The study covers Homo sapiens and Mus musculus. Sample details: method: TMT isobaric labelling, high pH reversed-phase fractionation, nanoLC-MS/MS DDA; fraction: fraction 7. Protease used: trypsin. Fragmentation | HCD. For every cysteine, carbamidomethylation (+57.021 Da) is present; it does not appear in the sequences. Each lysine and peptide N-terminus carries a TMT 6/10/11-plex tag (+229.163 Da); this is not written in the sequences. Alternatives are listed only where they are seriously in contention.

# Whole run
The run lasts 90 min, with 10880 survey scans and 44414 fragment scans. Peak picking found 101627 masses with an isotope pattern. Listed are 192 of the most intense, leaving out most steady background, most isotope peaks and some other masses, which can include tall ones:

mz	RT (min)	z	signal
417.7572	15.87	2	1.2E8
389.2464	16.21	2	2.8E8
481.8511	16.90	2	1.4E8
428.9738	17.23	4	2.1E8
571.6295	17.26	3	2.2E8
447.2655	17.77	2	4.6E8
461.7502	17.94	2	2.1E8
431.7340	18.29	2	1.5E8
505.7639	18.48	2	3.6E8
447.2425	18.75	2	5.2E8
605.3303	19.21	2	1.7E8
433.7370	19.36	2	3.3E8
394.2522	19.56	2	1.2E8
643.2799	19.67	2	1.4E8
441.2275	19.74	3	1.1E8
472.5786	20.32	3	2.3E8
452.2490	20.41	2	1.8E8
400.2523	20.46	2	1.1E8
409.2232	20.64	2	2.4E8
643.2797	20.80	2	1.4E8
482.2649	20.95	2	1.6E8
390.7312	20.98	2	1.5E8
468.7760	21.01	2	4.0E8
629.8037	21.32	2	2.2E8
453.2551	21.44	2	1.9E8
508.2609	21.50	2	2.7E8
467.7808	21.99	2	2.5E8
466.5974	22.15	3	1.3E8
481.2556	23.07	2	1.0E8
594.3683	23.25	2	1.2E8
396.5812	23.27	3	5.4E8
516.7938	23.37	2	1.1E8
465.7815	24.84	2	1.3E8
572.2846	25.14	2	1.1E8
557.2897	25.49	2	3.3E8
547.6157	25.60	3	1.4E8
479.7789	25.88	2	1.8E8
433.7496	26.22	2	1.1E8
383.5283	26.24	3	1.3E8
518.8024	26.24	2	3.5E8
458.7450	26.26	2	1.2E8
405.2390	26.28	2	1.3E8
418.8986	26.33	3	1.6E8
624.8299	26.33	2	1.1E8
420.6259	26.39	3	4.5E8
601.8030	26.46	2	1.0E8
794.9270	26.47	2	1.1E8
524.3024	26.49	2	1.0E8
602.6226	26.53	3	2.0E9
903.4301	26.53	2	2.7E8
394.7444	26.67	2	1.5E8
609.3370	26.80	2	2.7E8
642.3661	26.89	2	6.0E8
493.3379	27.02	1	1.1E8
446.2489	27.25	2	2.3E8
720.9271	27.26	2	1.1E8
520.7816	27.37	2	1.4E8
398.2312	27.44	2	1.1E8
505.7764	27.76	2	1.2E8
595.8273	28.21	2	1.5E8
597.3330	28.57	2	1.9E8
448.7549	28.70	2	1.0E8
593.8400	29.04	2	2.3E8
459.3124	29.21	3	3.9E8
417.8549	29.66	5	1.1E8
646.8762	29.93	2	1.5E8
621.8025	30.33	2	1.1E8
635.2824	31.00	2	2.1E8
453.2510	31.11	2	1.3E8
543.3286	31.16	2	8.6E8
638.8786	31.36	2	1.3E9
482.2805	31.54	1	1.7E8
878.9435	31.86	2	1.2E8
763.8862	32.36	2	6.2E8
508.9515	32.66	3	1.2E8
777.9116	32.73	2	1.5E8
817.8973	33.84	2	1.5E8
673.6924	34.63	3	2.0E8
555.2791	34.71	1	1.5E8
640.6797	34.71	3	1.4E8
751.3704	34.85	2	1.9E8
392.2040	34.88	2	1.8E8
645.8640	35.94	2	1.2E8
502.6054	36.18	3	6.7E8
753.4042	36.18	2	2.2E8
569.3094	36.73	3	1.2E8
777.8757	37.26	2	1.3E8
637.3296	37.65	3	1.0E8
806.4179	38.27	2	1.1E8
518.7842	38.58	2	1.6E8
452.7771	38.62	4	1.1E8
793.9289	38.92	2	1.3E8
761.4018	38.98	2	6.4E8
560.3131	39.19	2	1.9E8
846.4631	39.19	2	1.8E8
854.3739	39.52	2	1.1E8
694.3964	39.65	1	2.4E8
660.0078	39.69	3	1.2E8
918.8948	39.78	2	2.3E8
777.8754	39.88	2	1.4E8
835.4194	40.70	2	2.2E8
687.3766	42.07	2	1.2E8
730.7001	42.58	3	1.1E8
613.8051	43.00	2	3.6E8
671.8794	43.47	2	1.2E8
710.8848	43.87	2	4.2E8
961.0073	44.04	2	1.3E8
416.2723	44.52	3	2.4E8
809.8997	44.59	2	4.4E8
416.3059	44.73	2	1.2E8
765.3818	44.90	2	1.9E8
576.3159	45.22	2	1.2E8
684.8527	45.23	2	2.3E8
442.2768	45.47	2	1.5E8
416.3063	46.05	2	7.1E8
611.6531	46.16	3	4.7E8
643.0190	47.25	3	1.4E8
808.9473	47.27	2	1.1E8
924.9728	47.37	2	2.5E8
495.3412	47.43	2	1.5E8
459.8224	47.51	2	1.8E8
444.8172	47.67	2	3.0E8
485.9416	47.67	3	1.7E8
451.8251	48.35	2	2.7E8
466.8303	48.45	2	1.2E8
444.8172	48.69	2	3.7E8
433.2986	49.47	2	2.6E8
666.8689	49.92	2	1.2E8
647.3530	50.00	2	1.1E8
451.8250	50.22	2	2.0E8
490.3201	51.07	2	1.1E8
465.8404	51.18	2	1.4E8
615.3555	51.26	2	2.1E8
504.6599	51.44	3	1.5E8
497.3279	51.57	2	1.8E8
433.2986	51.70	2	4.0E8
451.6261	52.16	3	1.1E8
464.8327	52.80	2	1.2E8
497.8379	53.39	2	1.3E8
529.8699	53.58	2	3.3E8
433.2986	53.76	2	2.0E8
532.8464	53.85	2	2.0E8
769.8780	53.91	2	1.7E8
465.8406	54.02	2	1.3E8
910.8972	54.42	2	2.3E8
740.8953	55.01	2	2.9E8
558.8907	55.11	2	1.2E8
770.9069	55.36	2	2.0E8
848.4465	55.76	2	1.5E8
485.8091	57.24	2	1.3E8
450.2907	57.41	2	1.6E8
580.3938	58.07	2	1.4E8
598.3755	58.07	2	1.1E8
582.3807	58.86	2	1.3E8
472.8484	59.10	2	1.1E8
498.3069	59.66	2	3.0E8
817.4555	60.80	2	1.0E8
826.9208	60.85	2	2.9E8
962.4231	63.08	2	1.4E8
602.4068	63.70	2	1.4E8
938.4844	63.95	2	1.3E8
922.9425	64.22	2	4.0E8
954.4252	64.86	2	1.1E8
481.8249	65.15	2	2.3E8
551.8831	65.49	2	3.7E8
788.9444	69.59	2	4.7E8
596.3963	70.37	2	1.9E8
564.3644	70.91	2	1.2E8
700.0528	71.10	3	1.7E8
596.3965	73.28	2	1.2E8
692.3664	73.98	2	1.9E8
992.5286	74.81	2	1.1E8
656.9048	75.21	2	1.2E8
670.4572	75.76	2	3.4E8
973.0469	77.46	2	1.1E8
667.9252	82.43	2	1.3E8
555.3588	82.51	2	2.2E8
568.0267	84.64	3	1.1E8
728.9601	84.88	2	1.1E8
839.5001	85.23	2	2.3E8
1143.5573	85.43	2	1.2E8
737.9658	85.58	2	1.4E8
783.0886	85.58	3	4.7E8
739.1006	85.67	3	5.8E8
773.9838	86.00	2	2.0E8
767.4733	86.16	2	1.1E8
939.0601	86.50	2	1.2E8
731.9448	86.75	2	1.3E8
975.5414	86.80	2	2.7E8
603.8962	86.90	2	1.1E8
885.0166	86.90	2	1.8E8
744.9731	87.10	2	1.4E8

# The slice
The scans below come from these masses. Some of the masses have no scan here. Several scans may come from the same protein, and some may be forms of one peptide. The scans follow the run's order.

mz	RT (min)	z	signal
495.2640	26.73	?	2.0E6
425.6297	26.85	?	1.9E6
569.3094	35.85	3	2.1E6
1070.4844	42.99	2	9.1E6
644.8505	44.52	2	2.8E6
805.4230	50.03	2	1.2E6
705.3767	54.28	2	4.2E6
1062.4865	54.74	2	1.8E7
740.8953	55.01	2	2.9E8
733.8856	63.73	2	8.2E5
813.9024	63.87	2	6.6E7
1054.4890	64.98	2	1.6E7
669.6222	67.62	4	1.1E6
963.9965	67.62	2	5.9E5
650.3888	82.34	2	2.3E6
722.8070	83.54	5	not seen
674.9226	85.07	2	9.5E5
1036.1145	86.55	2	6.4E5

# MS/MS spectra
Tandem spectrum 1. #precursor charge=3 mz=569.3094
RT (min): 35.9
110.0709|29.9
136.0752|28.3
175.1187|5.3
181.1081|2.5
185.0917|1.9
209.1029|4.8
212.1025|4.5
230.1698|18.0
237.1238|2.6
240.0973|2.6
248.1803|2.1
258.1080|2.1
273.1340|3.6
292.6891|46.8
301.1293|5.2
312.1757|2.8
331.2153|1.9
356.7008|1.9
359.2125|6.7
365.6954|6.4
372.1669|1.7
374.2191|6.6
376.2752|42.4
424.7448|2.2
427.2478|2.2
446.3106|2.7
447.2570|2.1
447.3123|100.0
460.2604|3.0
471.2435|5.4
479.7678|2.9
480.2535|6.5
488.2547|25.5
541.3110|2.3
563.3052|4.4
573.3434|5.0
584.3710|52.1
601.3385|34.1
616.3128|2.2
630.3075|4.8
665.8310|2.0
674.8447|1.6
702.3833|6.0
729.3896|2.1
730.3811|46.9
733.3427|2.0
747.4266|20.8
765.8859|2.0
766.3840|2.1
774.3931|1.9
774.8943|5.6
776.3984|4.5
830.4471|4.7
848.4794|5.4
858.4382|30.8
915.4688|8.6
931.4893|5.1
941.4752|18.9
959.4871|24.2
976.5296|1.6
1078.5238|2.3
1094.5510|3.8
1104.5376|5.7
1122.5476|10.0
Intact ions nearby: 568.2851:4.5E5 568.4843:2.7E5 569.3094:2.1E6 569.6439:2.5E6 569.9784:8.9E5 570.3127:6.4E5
Matched peaks: 376.2752: y1, 447.3123: y2, 584.3710: y3, 292.6891: y3++, 374.2191: y4++, 848.4794: y5, 424.7448: y5++, 359.2125: b1, 488.2547: b2, 601.3385: b3, 730.3811: b4, 858.4382: b5, 959.4871: b6, 1122.5476: b7, 630.3075: b8++, 665.8310: b9++, 479.7678: y6-H2O++, 941.4752: b6-H2O, 1104.5376: b7-H2O, 331.2153: a1, 460.2604: a2, 573.3434: a3, 702.3833: a4, 830.4471: a5, 931.4893: a6, 1094.5510: a7, 563.3052: prec-H2O+++, 181.1081: int HA-CO, 209.1029: int HA, 240.0973: int EQ-H2O, 258.1080: int EQ, 273.1340: int YH-CO, 301.1293: int YH, 372.1669: int YHA, 110.0709: H immonium, 136.0752: Y immonium, 230.1698: tag ion
Proposed sequence: EELEQTYHAK
Assignment confidence: 99%
Other contenders: none

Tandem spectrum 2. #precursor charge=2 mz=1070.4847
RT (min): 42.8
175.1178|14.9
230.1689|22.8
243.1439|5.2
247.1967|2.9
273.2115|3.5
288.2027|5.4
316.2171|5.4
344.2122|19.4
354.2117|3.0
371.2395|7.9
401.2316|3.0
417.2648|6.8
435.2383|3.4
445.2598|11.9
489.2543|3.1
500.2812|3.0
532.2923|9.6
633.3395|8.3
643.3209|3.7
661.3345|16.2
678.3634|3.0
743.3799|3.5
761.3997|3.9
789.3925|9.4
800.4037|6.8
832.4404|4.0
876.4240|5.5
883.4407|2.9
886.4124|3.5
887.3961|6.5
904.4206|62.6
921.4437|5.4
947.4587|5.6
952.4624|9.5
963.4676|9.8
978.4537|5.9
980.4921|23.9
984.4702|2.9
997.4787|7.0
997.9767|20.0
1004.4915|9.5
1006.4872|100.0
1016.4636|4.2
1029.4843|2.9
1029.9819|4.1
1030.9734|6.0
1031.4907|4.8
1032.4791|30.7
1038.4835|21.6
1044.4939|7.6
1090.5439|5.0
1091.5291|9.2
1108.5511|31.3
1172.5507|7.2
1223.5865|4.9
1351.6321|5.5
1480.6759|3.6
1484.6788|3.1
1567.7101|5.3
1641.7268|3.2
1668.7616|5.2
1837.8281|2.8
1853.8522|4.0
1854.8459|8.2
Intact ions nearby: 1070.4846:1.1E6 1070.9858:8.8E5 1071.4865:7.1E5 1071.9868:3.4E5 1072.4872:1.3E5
Matched peaks: 175.1178: y1, 288.2027: y2, 435.2383: y3, 344.2122: b1, 445.2598: b2, 532.2923: b3, 661.3345: b4, 789.3925: b5, 904.4206: b6, 1032.4791: b7, 371.2395: y3-CH4SO, 500.2812: y4-CH4SO, 743.3799: y6-CH4SO, 800.4037: y7-CH4SO, 1044.4939: y9-CH4SO, 1172.5507: y10-CH4SO, 643.3209: b4-H2O, 886.4124: b6-H2O, 887.3961: b6-NH3, 1641.7268: b13-CH4SO, 316.2171: a1, 417.2648: a2, 633.3395: a4, 761.3997: a5, 876.4240: a6, 1038.4835: prec-CH4SO++, 230.1689: tag ion
Proposed sequence: NTSEQDQPM(ox)GGWEM(ox)IR
Assignment confidence: 99%
Other contenders: none

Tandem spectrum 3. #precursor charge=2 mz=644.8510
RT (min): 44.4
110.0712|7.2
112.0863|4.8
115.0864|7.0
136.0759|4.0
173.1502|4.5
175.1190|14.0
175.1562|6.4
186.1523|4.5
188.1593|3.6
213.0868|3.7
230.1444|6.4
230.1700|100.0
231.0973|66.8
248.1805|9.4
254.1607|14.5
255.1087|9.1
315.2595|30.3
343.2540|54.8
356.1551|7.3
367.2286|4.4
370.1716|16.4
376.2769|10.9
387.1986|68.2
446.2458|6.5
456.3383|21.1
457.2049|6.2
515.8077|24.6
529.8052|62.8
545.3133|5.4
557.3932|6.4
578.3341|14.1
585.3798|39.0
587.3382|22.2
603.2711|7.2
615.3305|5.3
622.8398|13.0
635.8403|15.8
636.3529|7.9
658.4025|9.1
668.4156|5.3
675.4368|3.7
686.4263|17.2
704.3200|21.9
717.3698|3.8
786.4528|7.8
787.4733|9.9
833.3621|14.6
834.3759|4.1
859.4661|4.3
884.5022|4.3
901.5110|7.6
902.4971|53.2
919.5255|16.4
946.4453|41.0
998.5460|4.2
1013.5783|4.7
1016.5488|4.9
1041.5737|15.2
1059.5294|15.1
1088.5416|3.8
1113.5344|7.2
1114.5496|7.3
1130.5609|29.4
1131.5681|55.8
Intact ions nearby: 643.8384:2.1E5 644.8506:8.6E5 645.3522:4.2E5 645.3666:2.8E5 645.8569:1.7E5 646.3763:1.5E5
Matched peaks: 231.0973: y2, 387.1986: y3, 603.2711: y5, 704.3200: y6, 833.3621: y7, 946.4453: y8, 343.2540: b1, 456.3383: b2, 585.3798: b3, 686.4263: b4, 787.4733: b5, 902.4971: b6, 529.8052: b7++, 578.3341: b8++, 213.0868: y2-H2O, 370.1716: y3-NH3, 668.4156: b4-H2O, 1041.5737: b7-NH3, 315.2595: a1, 635.8403: prec-H2O++, 254.1607: int RP, 112.0863: R-NH3 immonium, 230.1700: tag ion
Proposed sequence: LLETTDRPD
Assignment confidence: 99%
Other contenders: none

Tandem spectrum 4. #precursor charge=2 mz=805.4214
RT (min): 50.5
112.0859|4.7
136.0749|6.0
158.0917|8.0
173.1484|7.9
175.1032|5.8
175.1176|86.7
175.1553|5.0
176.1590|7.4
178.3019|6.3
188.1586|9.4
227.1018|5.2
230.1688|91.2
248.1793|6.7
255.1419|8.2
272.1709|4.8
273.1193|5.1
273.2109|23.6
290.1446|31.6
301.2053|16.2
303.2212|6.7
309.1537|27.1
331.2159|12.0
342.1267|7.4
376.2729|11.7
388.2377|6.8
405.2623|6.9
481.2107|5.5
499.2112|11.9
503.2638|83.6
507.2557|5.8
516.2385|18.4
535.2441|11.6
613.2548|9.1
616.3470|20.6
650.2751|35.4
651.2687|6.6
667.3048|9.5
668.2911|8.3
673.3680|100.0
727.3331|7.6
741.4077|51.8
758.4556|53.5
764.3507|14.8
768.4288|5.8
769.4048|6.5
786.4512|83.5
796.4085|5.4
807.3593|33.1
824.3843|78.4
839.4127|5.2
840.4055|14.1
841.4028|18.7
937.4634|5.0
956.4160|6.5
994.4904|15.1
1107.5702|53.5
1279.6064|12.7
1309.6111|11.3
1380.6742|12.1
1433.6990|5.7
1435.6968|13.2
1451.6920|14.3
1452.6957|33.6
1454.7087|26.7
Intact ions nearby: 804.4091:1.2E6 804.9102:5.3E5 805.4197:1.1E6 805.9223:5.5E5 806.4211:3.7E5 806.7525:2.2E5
Matched peaks: 175.1176: y1, 290.1446: y2, 516.2385: y4, 727.3331: y6, 824.3843: y7, 937.4634: y8, 994.4904: y9, 1107.5702: y10, 331.2159: b1, 388.2377: b2, 503.2638: b3, 616.3470: b4, 673.3680: b5, 786.4512: b6, 158.0917: y1-NH3, 273.1193: y2-NH3, 499.2112: y4-NH3, 613.2548: y5-NH3, 807.3593: y7-NH3, 303.2212: a1, 758.4556: a6, 796.4085: prec-H2O++, 227.1018: int PE, 309.1537: int PPN, 342.1267: int PED, 535.2441: int PPNPE, 650.2751: int PPNPED, 112.0859: R-NH3 immonium, 230.1688: tag ion
Proposed sequence: TGDLGIPPNPEDR
Assignment confidence: 99%
Other contenders: none

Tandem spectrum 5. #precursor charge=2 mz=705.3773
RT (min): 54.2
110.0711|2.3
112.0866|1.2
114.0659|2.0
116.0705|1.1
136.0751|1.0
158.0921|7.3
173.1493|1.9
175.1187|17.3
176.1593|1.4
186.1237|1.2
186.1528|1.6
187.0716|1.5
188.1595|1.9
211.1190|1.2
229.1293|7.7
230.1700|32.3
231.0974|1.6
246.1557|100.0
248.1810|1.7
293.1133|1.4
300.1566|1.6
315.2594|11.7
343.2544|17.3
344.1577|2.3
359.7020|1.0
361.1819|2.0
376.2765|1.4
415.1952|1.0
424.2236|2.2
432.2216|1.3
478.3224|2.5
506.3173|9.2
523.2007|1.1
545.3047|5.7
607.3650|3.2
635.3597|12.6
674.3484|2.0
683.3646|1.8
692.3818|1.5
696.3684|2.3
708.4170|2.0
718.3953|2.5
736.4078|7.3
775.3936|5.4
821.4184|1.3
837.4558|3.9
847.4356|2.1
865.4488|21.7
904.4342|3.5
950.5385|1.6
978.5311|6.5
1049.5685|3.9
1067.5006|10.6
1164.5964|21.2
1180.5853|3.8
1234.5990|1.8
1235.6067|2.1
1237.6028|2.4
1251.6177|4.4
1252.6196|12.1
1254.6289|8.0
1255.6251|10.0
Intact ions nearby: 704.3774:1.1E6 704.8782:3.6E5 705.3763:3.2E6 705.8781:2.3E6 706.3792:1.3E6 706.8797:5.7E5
Matched peaks: 175.1187: y1, 246.1557: y2, 361.1819: y3, 432.2216: y4, 545.3047: y5, 674.3484: y6, 775.3936: y7, 904.4342: y8, 1067.5006: y9, 343.2544: b1, 506.3173: b2, 635.3597: b3, 736.4078: b4, 865.4488: b5, 978.5311: b6, 1049.5685: b7, 1164.5964: b8, 158.0921: y1-NH3, 229.1293: y2-NH3, 344.1577: y3-NH3, 415.1952: y4-NH3, 718.3953: b4-H2O, 847.4356: b5-H2O, 315.2594: a1, 478.3224: a2, 607.3650: a3, 708.4170: a4, 837.4558: a5, 950.5385: a6, 696.3684: prec-H2O++, 187.0716: int AD, 231.0974: int ET, 293.1133: int YE, 300.1566: int LAD, 523.2007: int YETE, 112.0866: R-NH3 immonium, 136.0751: Y immonium, 230.1700: tag ion
Proposed sequence: LYETELADAR
Assignment confidence: 99%
Other contenders: none

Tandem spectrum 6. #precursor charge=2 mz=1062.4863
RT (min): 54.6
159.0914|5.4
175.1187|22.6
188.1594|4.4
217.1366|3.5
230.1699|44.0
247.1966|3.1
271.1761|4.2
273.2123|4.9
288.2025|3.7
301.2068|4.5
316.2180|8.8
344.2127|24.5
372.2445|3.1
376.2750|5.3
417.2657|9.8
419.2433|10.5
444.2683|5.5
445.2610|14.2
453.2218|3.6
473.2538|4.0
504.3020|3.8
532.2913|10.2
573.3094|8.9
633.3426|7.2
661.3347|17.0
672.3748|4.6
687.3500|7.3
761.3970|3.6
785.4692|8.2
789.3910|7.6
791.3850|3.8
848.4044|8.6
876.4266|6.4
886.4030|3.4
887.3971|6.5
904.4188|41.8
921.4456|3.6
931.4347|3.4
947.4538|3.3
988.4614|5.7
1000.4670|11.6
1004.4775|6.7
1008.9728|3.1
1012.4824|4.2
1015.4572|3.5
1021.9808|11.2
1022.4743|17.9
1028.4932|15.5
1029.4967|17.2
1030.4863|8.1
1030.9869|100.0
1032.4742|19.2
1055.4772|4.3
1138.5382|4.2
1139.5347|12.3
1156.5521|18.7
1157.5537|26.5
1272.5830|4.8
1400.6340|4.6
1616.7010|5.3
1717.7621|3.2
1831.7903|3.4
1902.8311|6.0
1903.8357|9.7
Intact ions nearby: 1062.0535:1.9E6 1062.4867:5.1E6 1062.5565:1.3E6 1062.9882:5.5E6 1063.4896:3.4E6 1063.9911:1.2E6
Compared with scan 2, the neutral mass is about 16.00 Da lighter. Shared peaks include that scan's b2, b3, b4, b5, b6, b7, y1 and y2. Shifted by that mass: that scan's y3 to 419.2433.
Matched peaks: 175.1187: y1, 288.2025: y2, 419.2433: y3, 791.3850: y6, 848.4044: y7, 344.2127: b1, 445.2610: b2, 532.2913: b3, 661.3347: b4, 789.3910: b5, 904.4188: b6, 1032.4742: b7, 271.1761: y2-NH3, 1028.4932: y9-CH4SO, 1156.5521: y10-CH4SO, 886.4030: b6-H2O, 887.3971: b6-NH3, 1015.4572: b7-NH3, 316.2180: a1, 417.2657: a2, 504.3020: a3, 633.3426: a4, 761.3970: a5, 876.4266: a6, 1004.4775: a7, 1030.4863: prec-CH4SO++, 159.0914: W immonium, 230.1699: tag ion, 1029.4967: y9-CH4SO isotope, 1157.5537: y10-CH4SO isotope
Proposed sequence: NTSEQDQPM(ox)GGWEMIR
Assignment confidence: 99%
Other contenders: none

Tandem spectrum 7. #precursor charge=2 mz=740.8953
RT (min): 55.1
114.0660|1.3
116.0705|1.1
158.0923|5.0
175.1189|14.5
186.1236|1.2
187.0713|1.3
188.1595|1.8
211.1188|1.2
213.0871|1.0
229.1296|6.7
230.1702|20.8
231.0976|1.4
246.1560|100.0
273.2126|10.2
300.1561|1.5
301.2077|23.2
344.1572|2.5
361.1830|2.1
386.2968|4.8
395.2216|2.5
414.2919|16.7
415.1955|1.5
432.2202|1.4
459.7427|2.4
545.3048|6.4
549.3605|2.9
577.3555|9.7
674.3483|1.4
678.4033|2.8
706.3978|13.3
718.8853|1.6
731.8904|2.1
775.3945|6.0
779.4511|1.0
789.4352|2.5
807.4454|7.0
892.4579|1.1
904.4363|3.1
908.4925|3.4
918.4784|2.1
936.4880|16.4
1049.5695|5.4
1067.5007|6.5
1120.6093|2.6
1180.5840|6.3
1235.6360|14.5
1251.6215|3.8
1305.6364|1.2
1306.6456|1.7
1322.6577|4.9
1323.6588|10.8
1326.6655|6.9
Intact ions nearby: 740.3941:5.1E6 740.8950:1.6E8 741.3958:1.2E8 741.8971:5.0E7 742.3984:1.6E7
Against scan 5, this peptide measures about 71.04 Da heavier. The peaks in common include that scan's y2, y3, y4, y5, y6, y7, y8 and y9. Moved by the same mass: that scan's b1 to 414.2919 (b2 here), b2 to 577.3555 (b3 here), b3 to 706.3978 (b4 here), b4 to 807.4454 (b5 here), b5 to 936.4880 (b6 here).
Matched peaks: 175.1189: y1, 246.1560: y2, 361.1830: y3, 432.2202: y4, 545.3048: y5, 674.3483: y6, 775.3945: y7, 904.4363: y8, 1067.5007: y9, 1180.5840: y10, 301.2077: b1, 414.2919: b2, 577.3555: b3, 706.3978: b4, 807.4454: b5, 936.4880: b6, 1049.5695: b7, 1120.6093: b8, 1235.6360: b9, 158.0923: y1-NH3, 229.1296: y2-NH3, 344.1572: y3-NH3, 415.1955: y4-NH3, 789.4352: b5-H2O, 918.4784: b6-H2O, 273.2126: a1, 386.2968: a2, 549.3605: a3, 678.4033: a4, 779.4511: a5, 908.4925: a6, 731.8904: prec-H2O++, 187.0713: int AD, 213.0871: int ET-H2O, 231.0976: int ET, 300.1561: int LAD, 230.1702: tag ion
Proposed sequence: ALYETELADAR
Assignment confidence: 99%
Other contenders: none

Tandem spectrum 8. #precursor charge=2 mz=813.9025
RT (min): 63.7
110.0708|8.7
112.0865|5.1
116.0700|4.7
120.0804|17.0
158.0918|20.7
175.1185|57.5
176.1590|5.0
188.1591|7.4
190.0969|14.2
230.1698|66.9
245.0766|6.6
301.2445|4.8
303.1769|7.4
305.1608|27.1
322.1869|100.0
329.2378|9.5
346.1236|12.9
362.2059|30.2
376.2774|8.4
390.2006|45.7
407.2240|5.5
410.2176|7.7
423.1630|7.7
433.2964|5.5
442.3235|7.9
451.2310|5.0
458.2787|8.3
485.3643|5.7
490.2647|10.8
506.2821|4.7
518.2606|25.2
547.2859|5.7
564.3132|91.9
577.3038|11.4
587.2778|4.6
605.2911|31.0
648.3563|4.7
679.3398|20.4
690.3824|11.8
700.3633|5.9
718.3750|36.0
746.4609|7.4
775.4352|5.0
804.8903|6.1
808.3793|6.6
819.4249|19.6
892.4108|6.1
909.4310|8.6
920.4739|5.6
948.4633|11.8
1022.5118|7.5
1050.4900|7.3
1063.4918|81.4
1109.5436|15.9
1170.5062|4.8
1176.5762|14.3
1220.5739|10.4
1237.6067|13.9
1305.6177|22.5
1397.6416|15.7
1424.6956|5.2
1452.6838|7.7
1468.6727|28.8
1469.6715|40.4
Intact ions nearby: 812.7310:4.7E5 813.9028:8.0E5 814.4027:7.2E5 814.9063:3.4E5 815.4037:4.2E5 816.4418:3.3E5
Matched peaks: 175.1185: y1, 322.1869: y2, 451.2310: y3, 564.3132: y4, 679.3398: y5, 808.3793: y6, 909.4310: y7, 1022.5118: y8, 1109.5436: y9, 1237.6067: y10, 390.2006: b1, 518.2606: b2, 605.2911: b3, 718.3750: b4, 819.4249: b5, 948.4633: b6, 1063.4918: b7, 1176.5762: b8, 1305.6177: b9, 1452.6838: b10, 158.0918: y1-NH3, 305.1608: y2-NH3, 547.2859: y4-NH3, 892.4108: y7-NH3, 1220.5739: y10-NH3, 587.2778: b3-H2O, 700.3633: b4-H2O, 362.2059: a1, 490.2647: a2, 690.3824: a4, 920.4739: a6, 1424.6956: a10, 804.8903: prec-H2O++, 245.0766: int ED, 346.1236: int TED, 112.0865: R-NH3 immonium, 120.0804: F immonium, 230.1698: tag ion
Proposed sequence: CQSLTEDLEFR
Assignment confidence: 99%
Other contenders: none

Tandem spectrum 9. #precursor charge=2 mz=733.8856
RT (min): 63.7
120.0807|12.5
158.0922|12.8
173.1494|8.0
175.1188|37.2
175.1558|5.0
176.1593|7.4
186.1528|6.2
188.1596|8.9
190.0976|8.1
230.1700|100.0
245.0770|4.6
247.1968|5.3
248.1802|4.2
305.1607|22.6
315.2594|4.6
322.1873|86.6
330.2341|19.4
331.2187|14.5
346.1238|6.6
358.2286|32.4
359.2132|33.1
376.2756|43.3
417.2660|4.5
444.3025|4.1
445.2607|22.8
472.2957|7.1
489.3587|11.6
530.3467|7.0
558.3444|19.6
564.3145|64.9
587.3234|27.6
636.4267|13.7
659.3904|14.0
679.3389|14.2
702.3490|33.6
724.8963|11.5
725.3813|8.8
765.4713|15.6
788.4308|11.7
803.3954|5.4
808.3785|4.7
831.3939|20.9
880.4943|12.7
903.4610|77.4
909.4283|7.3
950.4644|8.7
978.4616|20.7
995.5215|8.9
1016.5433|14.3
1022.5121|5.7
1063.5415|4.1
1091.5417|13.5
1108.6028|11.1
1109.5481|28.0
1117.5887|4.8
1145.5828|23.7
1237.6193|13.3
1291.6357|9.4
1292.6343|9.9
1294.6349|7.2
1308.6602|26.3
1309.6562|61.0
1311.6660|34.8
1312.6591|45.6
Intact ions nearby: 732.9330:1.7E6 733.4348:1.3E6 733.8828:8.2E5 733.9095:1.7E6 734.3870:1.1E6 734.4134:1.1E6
Against scan 8, this peptide measures about 160.03 Da lighter. The peaks in common include scan 8's y1, y2, y4, y5, y6, y7, y8 and y9. Moved by the same mass: scan 8's b2 to 358.2286 (b1 here), b3 to 445.2607 (b2 here), b4 to 558.3444 (b3 here), b5 to 659.3904 (b4 here), b6 to 788.4308 (b5 here).
Matched peaks: 175.1188: y1, 322.1873: y2, 564.3145: y4, 679.3389: y5, 808.3785: y6, 909.4283: y7, 1022.5121: y8, 1109.5481: y9, 358.2286: b1, 445.2607: b2, 558.3444: b3, 659.3904: b4, 788.4308: b5, 903.4610: b6, 1016.5433: b7, 1145.5828: b8, 158.0922: y1-NH3, 305.1607: y2-NH3, 1091.5417: y9-H2O, 330.2341: a1, 417.2660: a2, 530.3467: a3, 1117.5887: a8, 725.3813: prec-NH3++, 245.0770: int ED, 346.1238: int TED, 120.0807: F immonium, 230.1700: tag ion
Proposed sequence: QSLTEDLEFR
Assignment confidence: 99%
Other contenders: none

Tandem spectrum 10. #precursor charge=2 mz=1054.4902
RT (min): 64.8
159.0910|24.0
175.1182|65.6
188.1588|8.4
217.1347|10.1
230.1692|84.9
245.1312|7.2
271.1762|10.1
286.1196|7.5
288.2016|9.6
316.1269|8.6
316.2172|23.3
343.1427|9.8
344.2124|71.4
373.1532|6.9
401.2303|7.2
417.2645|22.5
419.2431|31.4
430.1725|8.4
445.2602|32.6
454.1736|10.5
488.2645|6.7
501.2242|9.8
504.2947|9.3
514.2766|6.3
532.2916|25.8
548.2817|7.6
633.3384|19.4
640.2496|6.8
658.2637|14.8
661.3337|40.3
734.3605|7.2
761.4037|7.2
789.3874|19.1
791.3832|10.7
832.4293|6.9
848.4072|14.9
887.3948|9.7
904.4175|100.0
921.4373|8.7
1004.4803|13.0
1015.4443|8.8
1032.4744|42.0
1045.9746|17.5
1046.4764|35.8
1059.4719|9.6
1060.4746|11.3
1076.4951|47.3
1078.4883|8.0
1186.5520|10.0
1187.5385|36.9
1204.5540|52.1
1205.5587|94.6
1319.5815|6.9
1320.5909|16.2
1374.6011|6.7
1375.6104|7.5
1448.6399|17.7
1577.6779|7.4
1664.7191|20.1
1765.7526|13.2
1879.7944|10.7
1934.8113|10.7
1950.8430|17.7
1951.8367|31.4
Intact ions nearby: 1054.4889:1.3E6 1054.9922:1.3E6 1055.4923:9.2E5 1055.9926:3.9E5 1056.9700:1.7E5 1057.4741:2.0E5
Compared with scan 6, the neutral mass is about 15.99 Da lighter. Recurring here: scan 6's b5, b6, b7, y1, y2, y3, y6 and y7.
Matched peaks: 175.1182: y1, 288.2016: y2, 419.2431: y3, 548.2817: y4, 734.3605: y5, 791.3832: y6, 848.4072: y7, 1076.4951: y9, 1204.5540: y10, 1319.5815: y11, 344.2124: b1, 445.2602: b2, 532.2916: b3, 661.3337: b4, 789.3874: b5, 904.4175: b6, 1032.4744: b7, 1374.6011: b11, 271.1762: y2-NH3, 401.2303: y3-H2O, 1059.4719: y9-NH3, 1186.5520: y10-H2O, 1187.5385: y10-NH3, 514.2766: b3-H2O, 887.3948: b6-NH3, 1015.4443: b7-NH3, 316.2172: a1, 417.2645: a2, 504.2947: a3, 633.3384: a4, 1004.4803: a7, 1045.9746: prec-NH3++, 217.1347: int MI-CO, 245.1312: int MI, 286.1196: int PMG, 316.1269: int WE, 343.1427: int PMGG, 430.1725: int GGWE, 658.2637: int PMGGWE, 159.0910: W immonium, 230.1692: tag ion, 1046.4764: prec-NH3++ isotope, 1060.4746: y9-NH3 isotope, 1375.6104: b11 isotope
Proposed sequence: NTSEQDQPMGGWEMIR
Assignment confidence: 99%
Other contenders: none

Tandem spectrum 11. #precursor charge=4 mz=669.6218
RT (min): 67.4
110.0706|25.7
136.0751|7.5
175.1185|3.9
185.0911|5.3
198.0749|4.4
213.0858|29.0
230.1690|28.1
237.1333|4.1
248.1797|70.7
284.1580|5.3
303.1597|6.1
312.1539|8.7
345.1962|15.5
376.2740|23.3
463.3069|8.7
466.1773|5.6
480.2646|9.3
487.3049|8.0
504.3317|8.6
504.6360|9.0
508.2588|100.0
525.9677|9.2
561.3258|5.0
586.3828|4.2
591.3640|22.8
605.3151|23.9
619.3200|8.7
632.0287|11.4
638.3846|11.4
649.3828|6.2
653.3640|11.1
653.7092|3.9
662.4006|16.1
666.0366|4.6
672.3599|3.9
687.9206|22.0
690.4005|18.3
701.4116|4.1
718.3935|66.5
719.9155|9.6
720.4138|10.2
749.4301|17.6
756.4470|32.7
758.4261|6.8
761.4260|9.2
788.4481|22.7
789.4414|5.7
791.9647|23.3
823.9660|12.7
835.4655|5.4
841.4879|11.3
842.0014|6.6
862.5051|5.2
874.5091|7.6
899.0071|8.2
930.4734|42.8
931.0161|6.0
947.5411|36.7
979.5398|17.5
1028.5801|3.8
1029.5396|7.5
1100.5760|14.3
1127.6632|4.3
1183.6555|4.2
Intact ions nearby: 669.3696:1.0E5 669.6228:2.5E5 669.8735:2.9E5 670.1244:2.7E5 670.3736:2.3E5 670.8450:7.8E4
Matched peaks: no assignments
Proposed sequence: not identified

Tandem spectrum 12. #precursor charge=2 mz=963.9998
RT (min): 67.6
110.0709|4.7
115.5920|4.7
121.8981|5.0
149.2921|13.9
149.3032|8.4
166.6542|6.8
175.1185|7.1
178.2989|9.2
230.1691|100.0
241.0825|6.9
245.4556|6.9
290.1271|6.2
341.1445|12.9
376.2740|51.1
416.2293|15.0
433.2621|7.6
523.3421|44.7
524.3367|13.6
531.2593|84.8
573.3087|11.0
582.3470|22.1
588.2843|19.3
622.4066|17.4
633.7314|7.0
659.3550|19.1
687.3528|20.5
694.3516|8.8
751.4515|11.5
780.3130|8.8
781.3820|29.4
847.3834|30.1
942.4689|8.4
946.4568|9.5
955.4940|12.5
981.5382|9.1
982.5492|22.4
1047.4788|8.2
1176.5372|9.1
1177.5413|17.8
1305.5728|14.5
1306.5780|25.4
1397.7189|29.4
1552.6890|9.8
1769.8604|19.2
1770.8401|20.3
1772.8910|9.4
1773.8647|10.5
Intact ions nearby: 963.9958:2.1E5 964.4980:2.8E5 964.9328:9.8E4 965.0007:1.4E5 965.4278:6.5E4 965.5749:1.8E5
Matched peaks: 376.2740: y1, 523.3421: y2, 622.4066: y3, 751.4515: y4, 981.5382: y6, 416.2293: b2, 531.2593: b3, 588.2843: b4, 687.3528: b5, 847.3834: b6, 946.4568: b7, 1047.4788: b8, 1176.5372: b9, 1305.5728: b10, 659.3550: a5, 955.4940: prec-NH3++, 230.1691: tag ion
Proposed sequence: GEDGVCVTEEVFK
Assignment confidence: 99%
Other contenders: none

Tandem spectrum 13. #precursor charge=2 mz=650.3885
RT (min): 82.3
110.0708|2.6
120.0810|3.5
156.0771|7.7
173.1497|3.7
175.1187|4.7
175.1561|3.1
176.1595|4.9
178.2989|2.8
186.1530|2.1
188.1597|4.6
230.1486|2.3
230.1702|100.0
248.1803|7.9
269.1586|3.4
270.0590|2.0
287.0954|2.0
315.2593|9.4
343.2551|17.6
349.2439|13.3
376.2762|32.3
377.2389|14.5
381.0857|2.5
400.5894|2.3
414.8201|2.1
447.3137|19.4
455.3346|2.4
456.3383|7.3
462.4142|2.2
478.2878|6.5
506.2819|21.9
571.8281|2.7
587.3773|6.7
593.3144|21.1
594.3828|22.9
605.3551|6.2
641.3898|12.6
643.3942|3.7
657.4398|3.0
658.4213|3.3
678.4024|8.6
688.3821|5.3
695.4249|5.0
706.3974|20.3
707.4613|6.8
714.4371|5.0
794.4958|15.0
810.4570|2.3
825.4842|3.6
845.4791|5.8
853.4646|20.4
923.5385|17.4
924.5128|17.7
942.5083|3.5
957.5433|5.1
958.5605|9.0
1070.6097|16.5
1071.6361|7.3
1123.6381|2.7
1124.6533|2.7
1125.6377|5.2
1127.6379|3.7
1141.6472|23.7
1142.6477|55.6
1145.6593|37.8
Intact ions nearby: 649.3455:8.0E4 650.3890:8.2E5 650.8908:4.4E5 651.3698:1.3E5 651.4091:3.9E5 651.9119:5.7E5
Matched peaks: 376.2762: y1, 447.3137: y2, 594.3828: y3, 707.4613: y4, 794.4958: y5, 923.5385: y6, 377.2389: b1, 506.2819: b2, 593.3144: b3, 706.3974: b4, 853.4646: b5, 688.3821: b4-H2O, 349.2439: a1, 478.2878: a2, 678.4024: a4, 641.3898: prec-H2O++, 120.0810: F immonium, 230.1702: tag ion
Proposed sequence: FESLFAK
Assignment confidence: 99%
Other contenders: none

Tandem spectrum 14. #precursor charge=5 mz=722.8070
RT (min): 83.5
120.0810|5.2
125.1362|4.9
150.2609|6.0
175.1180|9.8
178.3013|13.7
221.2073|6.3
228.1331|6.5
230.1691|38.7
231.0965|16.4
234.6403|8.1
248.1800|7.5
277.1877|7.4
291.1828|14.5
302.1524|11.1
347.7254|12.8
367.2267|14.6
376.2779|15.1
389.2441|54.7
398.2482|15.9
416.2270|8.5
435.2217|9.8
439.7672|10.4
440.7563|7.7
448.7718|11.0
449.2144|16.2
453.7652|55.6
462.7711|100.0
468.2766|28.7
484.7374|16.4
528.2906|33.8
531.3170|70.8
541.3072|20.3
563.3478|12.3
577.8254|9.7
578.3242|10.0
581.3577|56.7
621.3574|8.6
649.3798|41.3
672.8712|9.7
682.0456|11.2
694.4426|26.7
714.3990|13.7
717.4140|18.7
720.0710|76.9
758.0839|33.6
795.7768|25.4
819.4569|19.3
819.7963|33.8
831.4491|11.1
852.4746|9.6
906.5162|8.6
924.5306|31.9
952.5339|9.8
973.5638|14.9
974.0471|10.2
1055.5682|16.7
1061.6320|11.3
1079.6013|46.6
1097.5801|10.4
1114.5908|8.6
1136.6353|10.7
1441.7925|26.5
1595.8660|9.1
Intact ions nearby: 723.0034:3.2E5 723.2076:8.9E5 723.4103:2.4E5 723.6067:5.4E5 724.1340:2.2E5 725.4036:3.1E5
Matched peaks: 175.1180: y1, 541.3072: y5, 1061.6320: y7, 531.3170: y7++, 672.8712: y10++, 1441.7925: y11, 973.5638: y13++, 649.3798: y13+++, 1079.6013: y15++, 720.0710: y15+++, 1136.6353: y16++, 758.0839: y16+++, 795.7768: y17+++, 819.4569: y18+++, 852.4746: y19+++, 367.2267: b1, 468.2766: b2, 234.6403: b2++, 581.3577: b3, 291.1828: b3++, 694.4426: b4, 347.7254: b4++, 398.2482: b5++, 924.5306: b6, 462.7711: b6++, 1055.5682: b7, 528.2906: b7++, 577.8254: b8++, 563.3478: b3-H2O, 389.2441: b5-H2O++, 906.5162: b6-H2O, 453.7652: b6-H2O++, 228.1331: int LN, 231.0965: int TE, 302.1524: int MVA, 717.4140: int PDFK, 120.0810: F immonium, 230.1691: tag ion, 578.3242: b8++ isotope, 819.7963: y18+++ isotope
Proposed sequence: HTLITEMVALNPDFKPPADYKPPATR
Assignment confidence: 99%
Other contenders: none

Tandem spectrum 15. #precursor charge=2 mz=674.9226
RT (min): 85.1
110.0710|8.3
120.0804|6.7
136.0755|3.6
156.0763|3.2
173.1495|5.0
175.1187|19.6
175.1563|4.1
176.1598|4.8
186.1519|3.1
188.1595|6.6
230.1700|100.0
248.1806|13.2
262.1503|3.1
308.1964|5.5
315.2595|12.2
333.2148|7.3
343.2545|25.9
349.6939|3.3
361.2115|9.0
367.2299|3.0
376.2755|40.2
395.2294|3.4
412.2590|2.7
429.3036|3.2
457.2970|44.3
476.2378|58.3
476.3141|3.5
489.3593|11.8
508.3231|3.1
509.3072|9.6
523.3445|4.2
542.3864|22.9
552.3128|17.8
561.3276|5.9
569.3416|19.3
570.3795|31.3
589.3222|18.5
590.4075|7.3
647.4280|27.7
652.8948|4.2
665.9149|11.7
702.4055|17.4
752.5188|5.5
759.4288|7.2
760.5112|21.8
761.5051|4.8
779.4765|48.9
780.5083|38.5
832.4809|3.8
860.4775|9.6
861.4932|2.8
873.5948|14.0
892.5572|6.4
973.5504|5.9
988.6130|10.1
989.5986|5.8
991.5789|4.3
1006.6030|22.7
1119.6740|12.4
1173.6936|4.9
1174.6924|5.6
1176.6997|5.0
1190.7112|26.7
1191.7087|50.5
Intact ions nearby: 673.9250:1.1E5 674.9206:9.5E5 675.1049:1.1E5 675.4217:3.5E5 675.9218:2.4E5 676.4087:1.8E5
Matched peaks: 376.2755: y1, 489.3593: y2, 590.4075: y3, 647.4280: y4, 760.5112: y5, 873.5948: y6, 988.6130: y7, 361.2115: b1, 476.2378: b2, 589.3222: b3, 702.4055: b4, 759.4288: b5, 860.4775: b6, 973.5504: b7, 333.2148: a1, 561.3276: a3, 832.4809: a6, 665.9149: prec-H2O++, 230.1700: tag ion
Proposed sequence: MDILGTLK
Assignment confidence: 90%
Other contenders: none

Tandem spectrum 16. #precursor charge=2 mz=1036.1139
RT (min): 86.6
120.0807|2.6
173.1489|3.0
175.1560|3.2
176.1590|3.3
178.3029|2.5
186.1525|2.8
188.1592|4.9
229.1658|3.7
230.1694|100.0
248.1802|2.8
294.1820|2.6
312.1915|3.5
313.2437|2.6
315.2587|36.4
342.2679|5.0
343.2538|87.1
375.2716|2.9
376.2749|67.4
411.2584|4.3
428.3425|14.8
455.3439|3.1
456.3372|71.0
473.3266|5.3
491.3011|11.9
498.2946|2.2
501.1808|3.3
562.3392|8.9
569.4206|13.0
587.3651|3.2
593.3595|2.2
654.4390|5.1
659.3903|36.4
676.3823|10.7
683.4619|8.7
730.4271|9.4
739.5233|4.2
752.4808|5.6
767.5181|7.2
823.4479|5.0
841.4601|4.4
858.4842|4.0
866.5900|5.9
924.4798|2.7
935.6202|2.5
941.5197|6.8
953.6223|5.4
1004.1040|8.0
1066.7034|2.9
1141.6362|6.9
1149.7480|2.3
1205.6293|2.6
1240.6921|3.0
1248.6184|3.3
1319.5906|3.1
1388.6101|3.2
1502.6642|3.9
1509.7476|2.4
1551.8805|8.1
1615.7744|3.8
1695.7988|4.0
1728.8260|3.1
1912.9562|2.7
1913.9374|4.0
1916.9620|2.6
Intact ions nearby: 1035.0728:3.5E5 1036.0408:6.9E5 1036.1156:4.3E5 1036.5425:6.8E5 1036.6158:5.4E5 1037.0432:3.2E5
Matched peaks: 376.2749: y1, 491.3011: y2, 562.3392: y3, 659.3903: y4, 730.4271: y5, 858.4842: y6, 1205.6293: y9, 343.2538: b1, 456.3372: b2, 654.4390: b4, 767.5181: b5, 866.5900: b6, 953.6223: b7, 1066.7034: b8, 841.4601: y6-NH3, 941.5197: y7-CH4SO, 1141.6362: y9-CH4SO, 1551.8805: y13-CH4SO, 1149.7480: b9-CH4SO, 315.2587: a1, 428.3425: a2, 739.5233: a5, 294.1820: int IPT-H2O, 312.1915: int IPT, 411.2584: int PTLV, 498.2946: int PTLVS, 230.1694: tag ion
Proposed sequence: LIPTLVSIM(ox)QAPADK
Assignment confidence: 99%
Other contenders: none

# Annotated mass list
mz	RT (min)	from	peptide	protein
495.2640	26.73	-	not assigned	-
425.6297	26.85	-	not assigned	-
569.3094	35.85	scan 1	EELEQTYHAK	Lmnb1
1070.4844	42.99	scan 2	NTSEQDQPM(ox)GGWEM(ox)IR	Lmnb1
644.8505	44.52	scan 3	LLETTDRPD	Kpnb1
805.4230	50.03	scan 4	TGDLGIPPNPEDR	Sf1
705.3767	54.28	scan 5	LYETELADAR	Lmnb1
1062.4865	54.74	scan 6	NTSEQDQPM(ox)GGWEMIR	Lmnb1
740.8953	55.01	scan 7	ALYETELADAR	Lmnb1
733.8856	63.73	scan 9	QSLTEDLEFR	Lmnb1
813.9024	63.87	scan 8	CQSLTEDLEFR	Lmnb1
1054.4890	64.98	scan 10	NTSEQDQPMGGWEMIR	Lmnb1
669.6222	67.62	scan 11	not assigned	-
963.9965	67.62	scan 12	GEDGVCVTEEVFK	Pald1
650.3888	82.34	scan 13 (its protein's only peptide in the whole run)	FESLFAK	Abca3 (rests on one peptide)
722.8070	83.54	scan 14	HTLITEMVALNPDFKPPADYKPPATR	Sf1
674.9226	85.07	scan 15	MDILGTLK	Pald1
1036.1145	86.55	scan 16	LIPTLVSIM(ox)QAPADK	Ipo9

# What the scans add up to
- Scans 1, 2, 5, 6, 7, 8, 9 and 10: 6 peptides of Lamin-B1 (Lmnb1, P14733). These scans cover residues 81-91, 199-209, 263-272 and 459-474 of its 588 residues.
- Scans 4 and 14: 2 peptides of Splicing factor 1 (Sf1, Q64213). These scans cover residues 67-79 and 110-135 of its 653 residues.
- Scans 12 and 15: 2 peptides of Paladin (Pald1, P70261). These scans cover residues 112-119 and 246-258 of its 859 residues.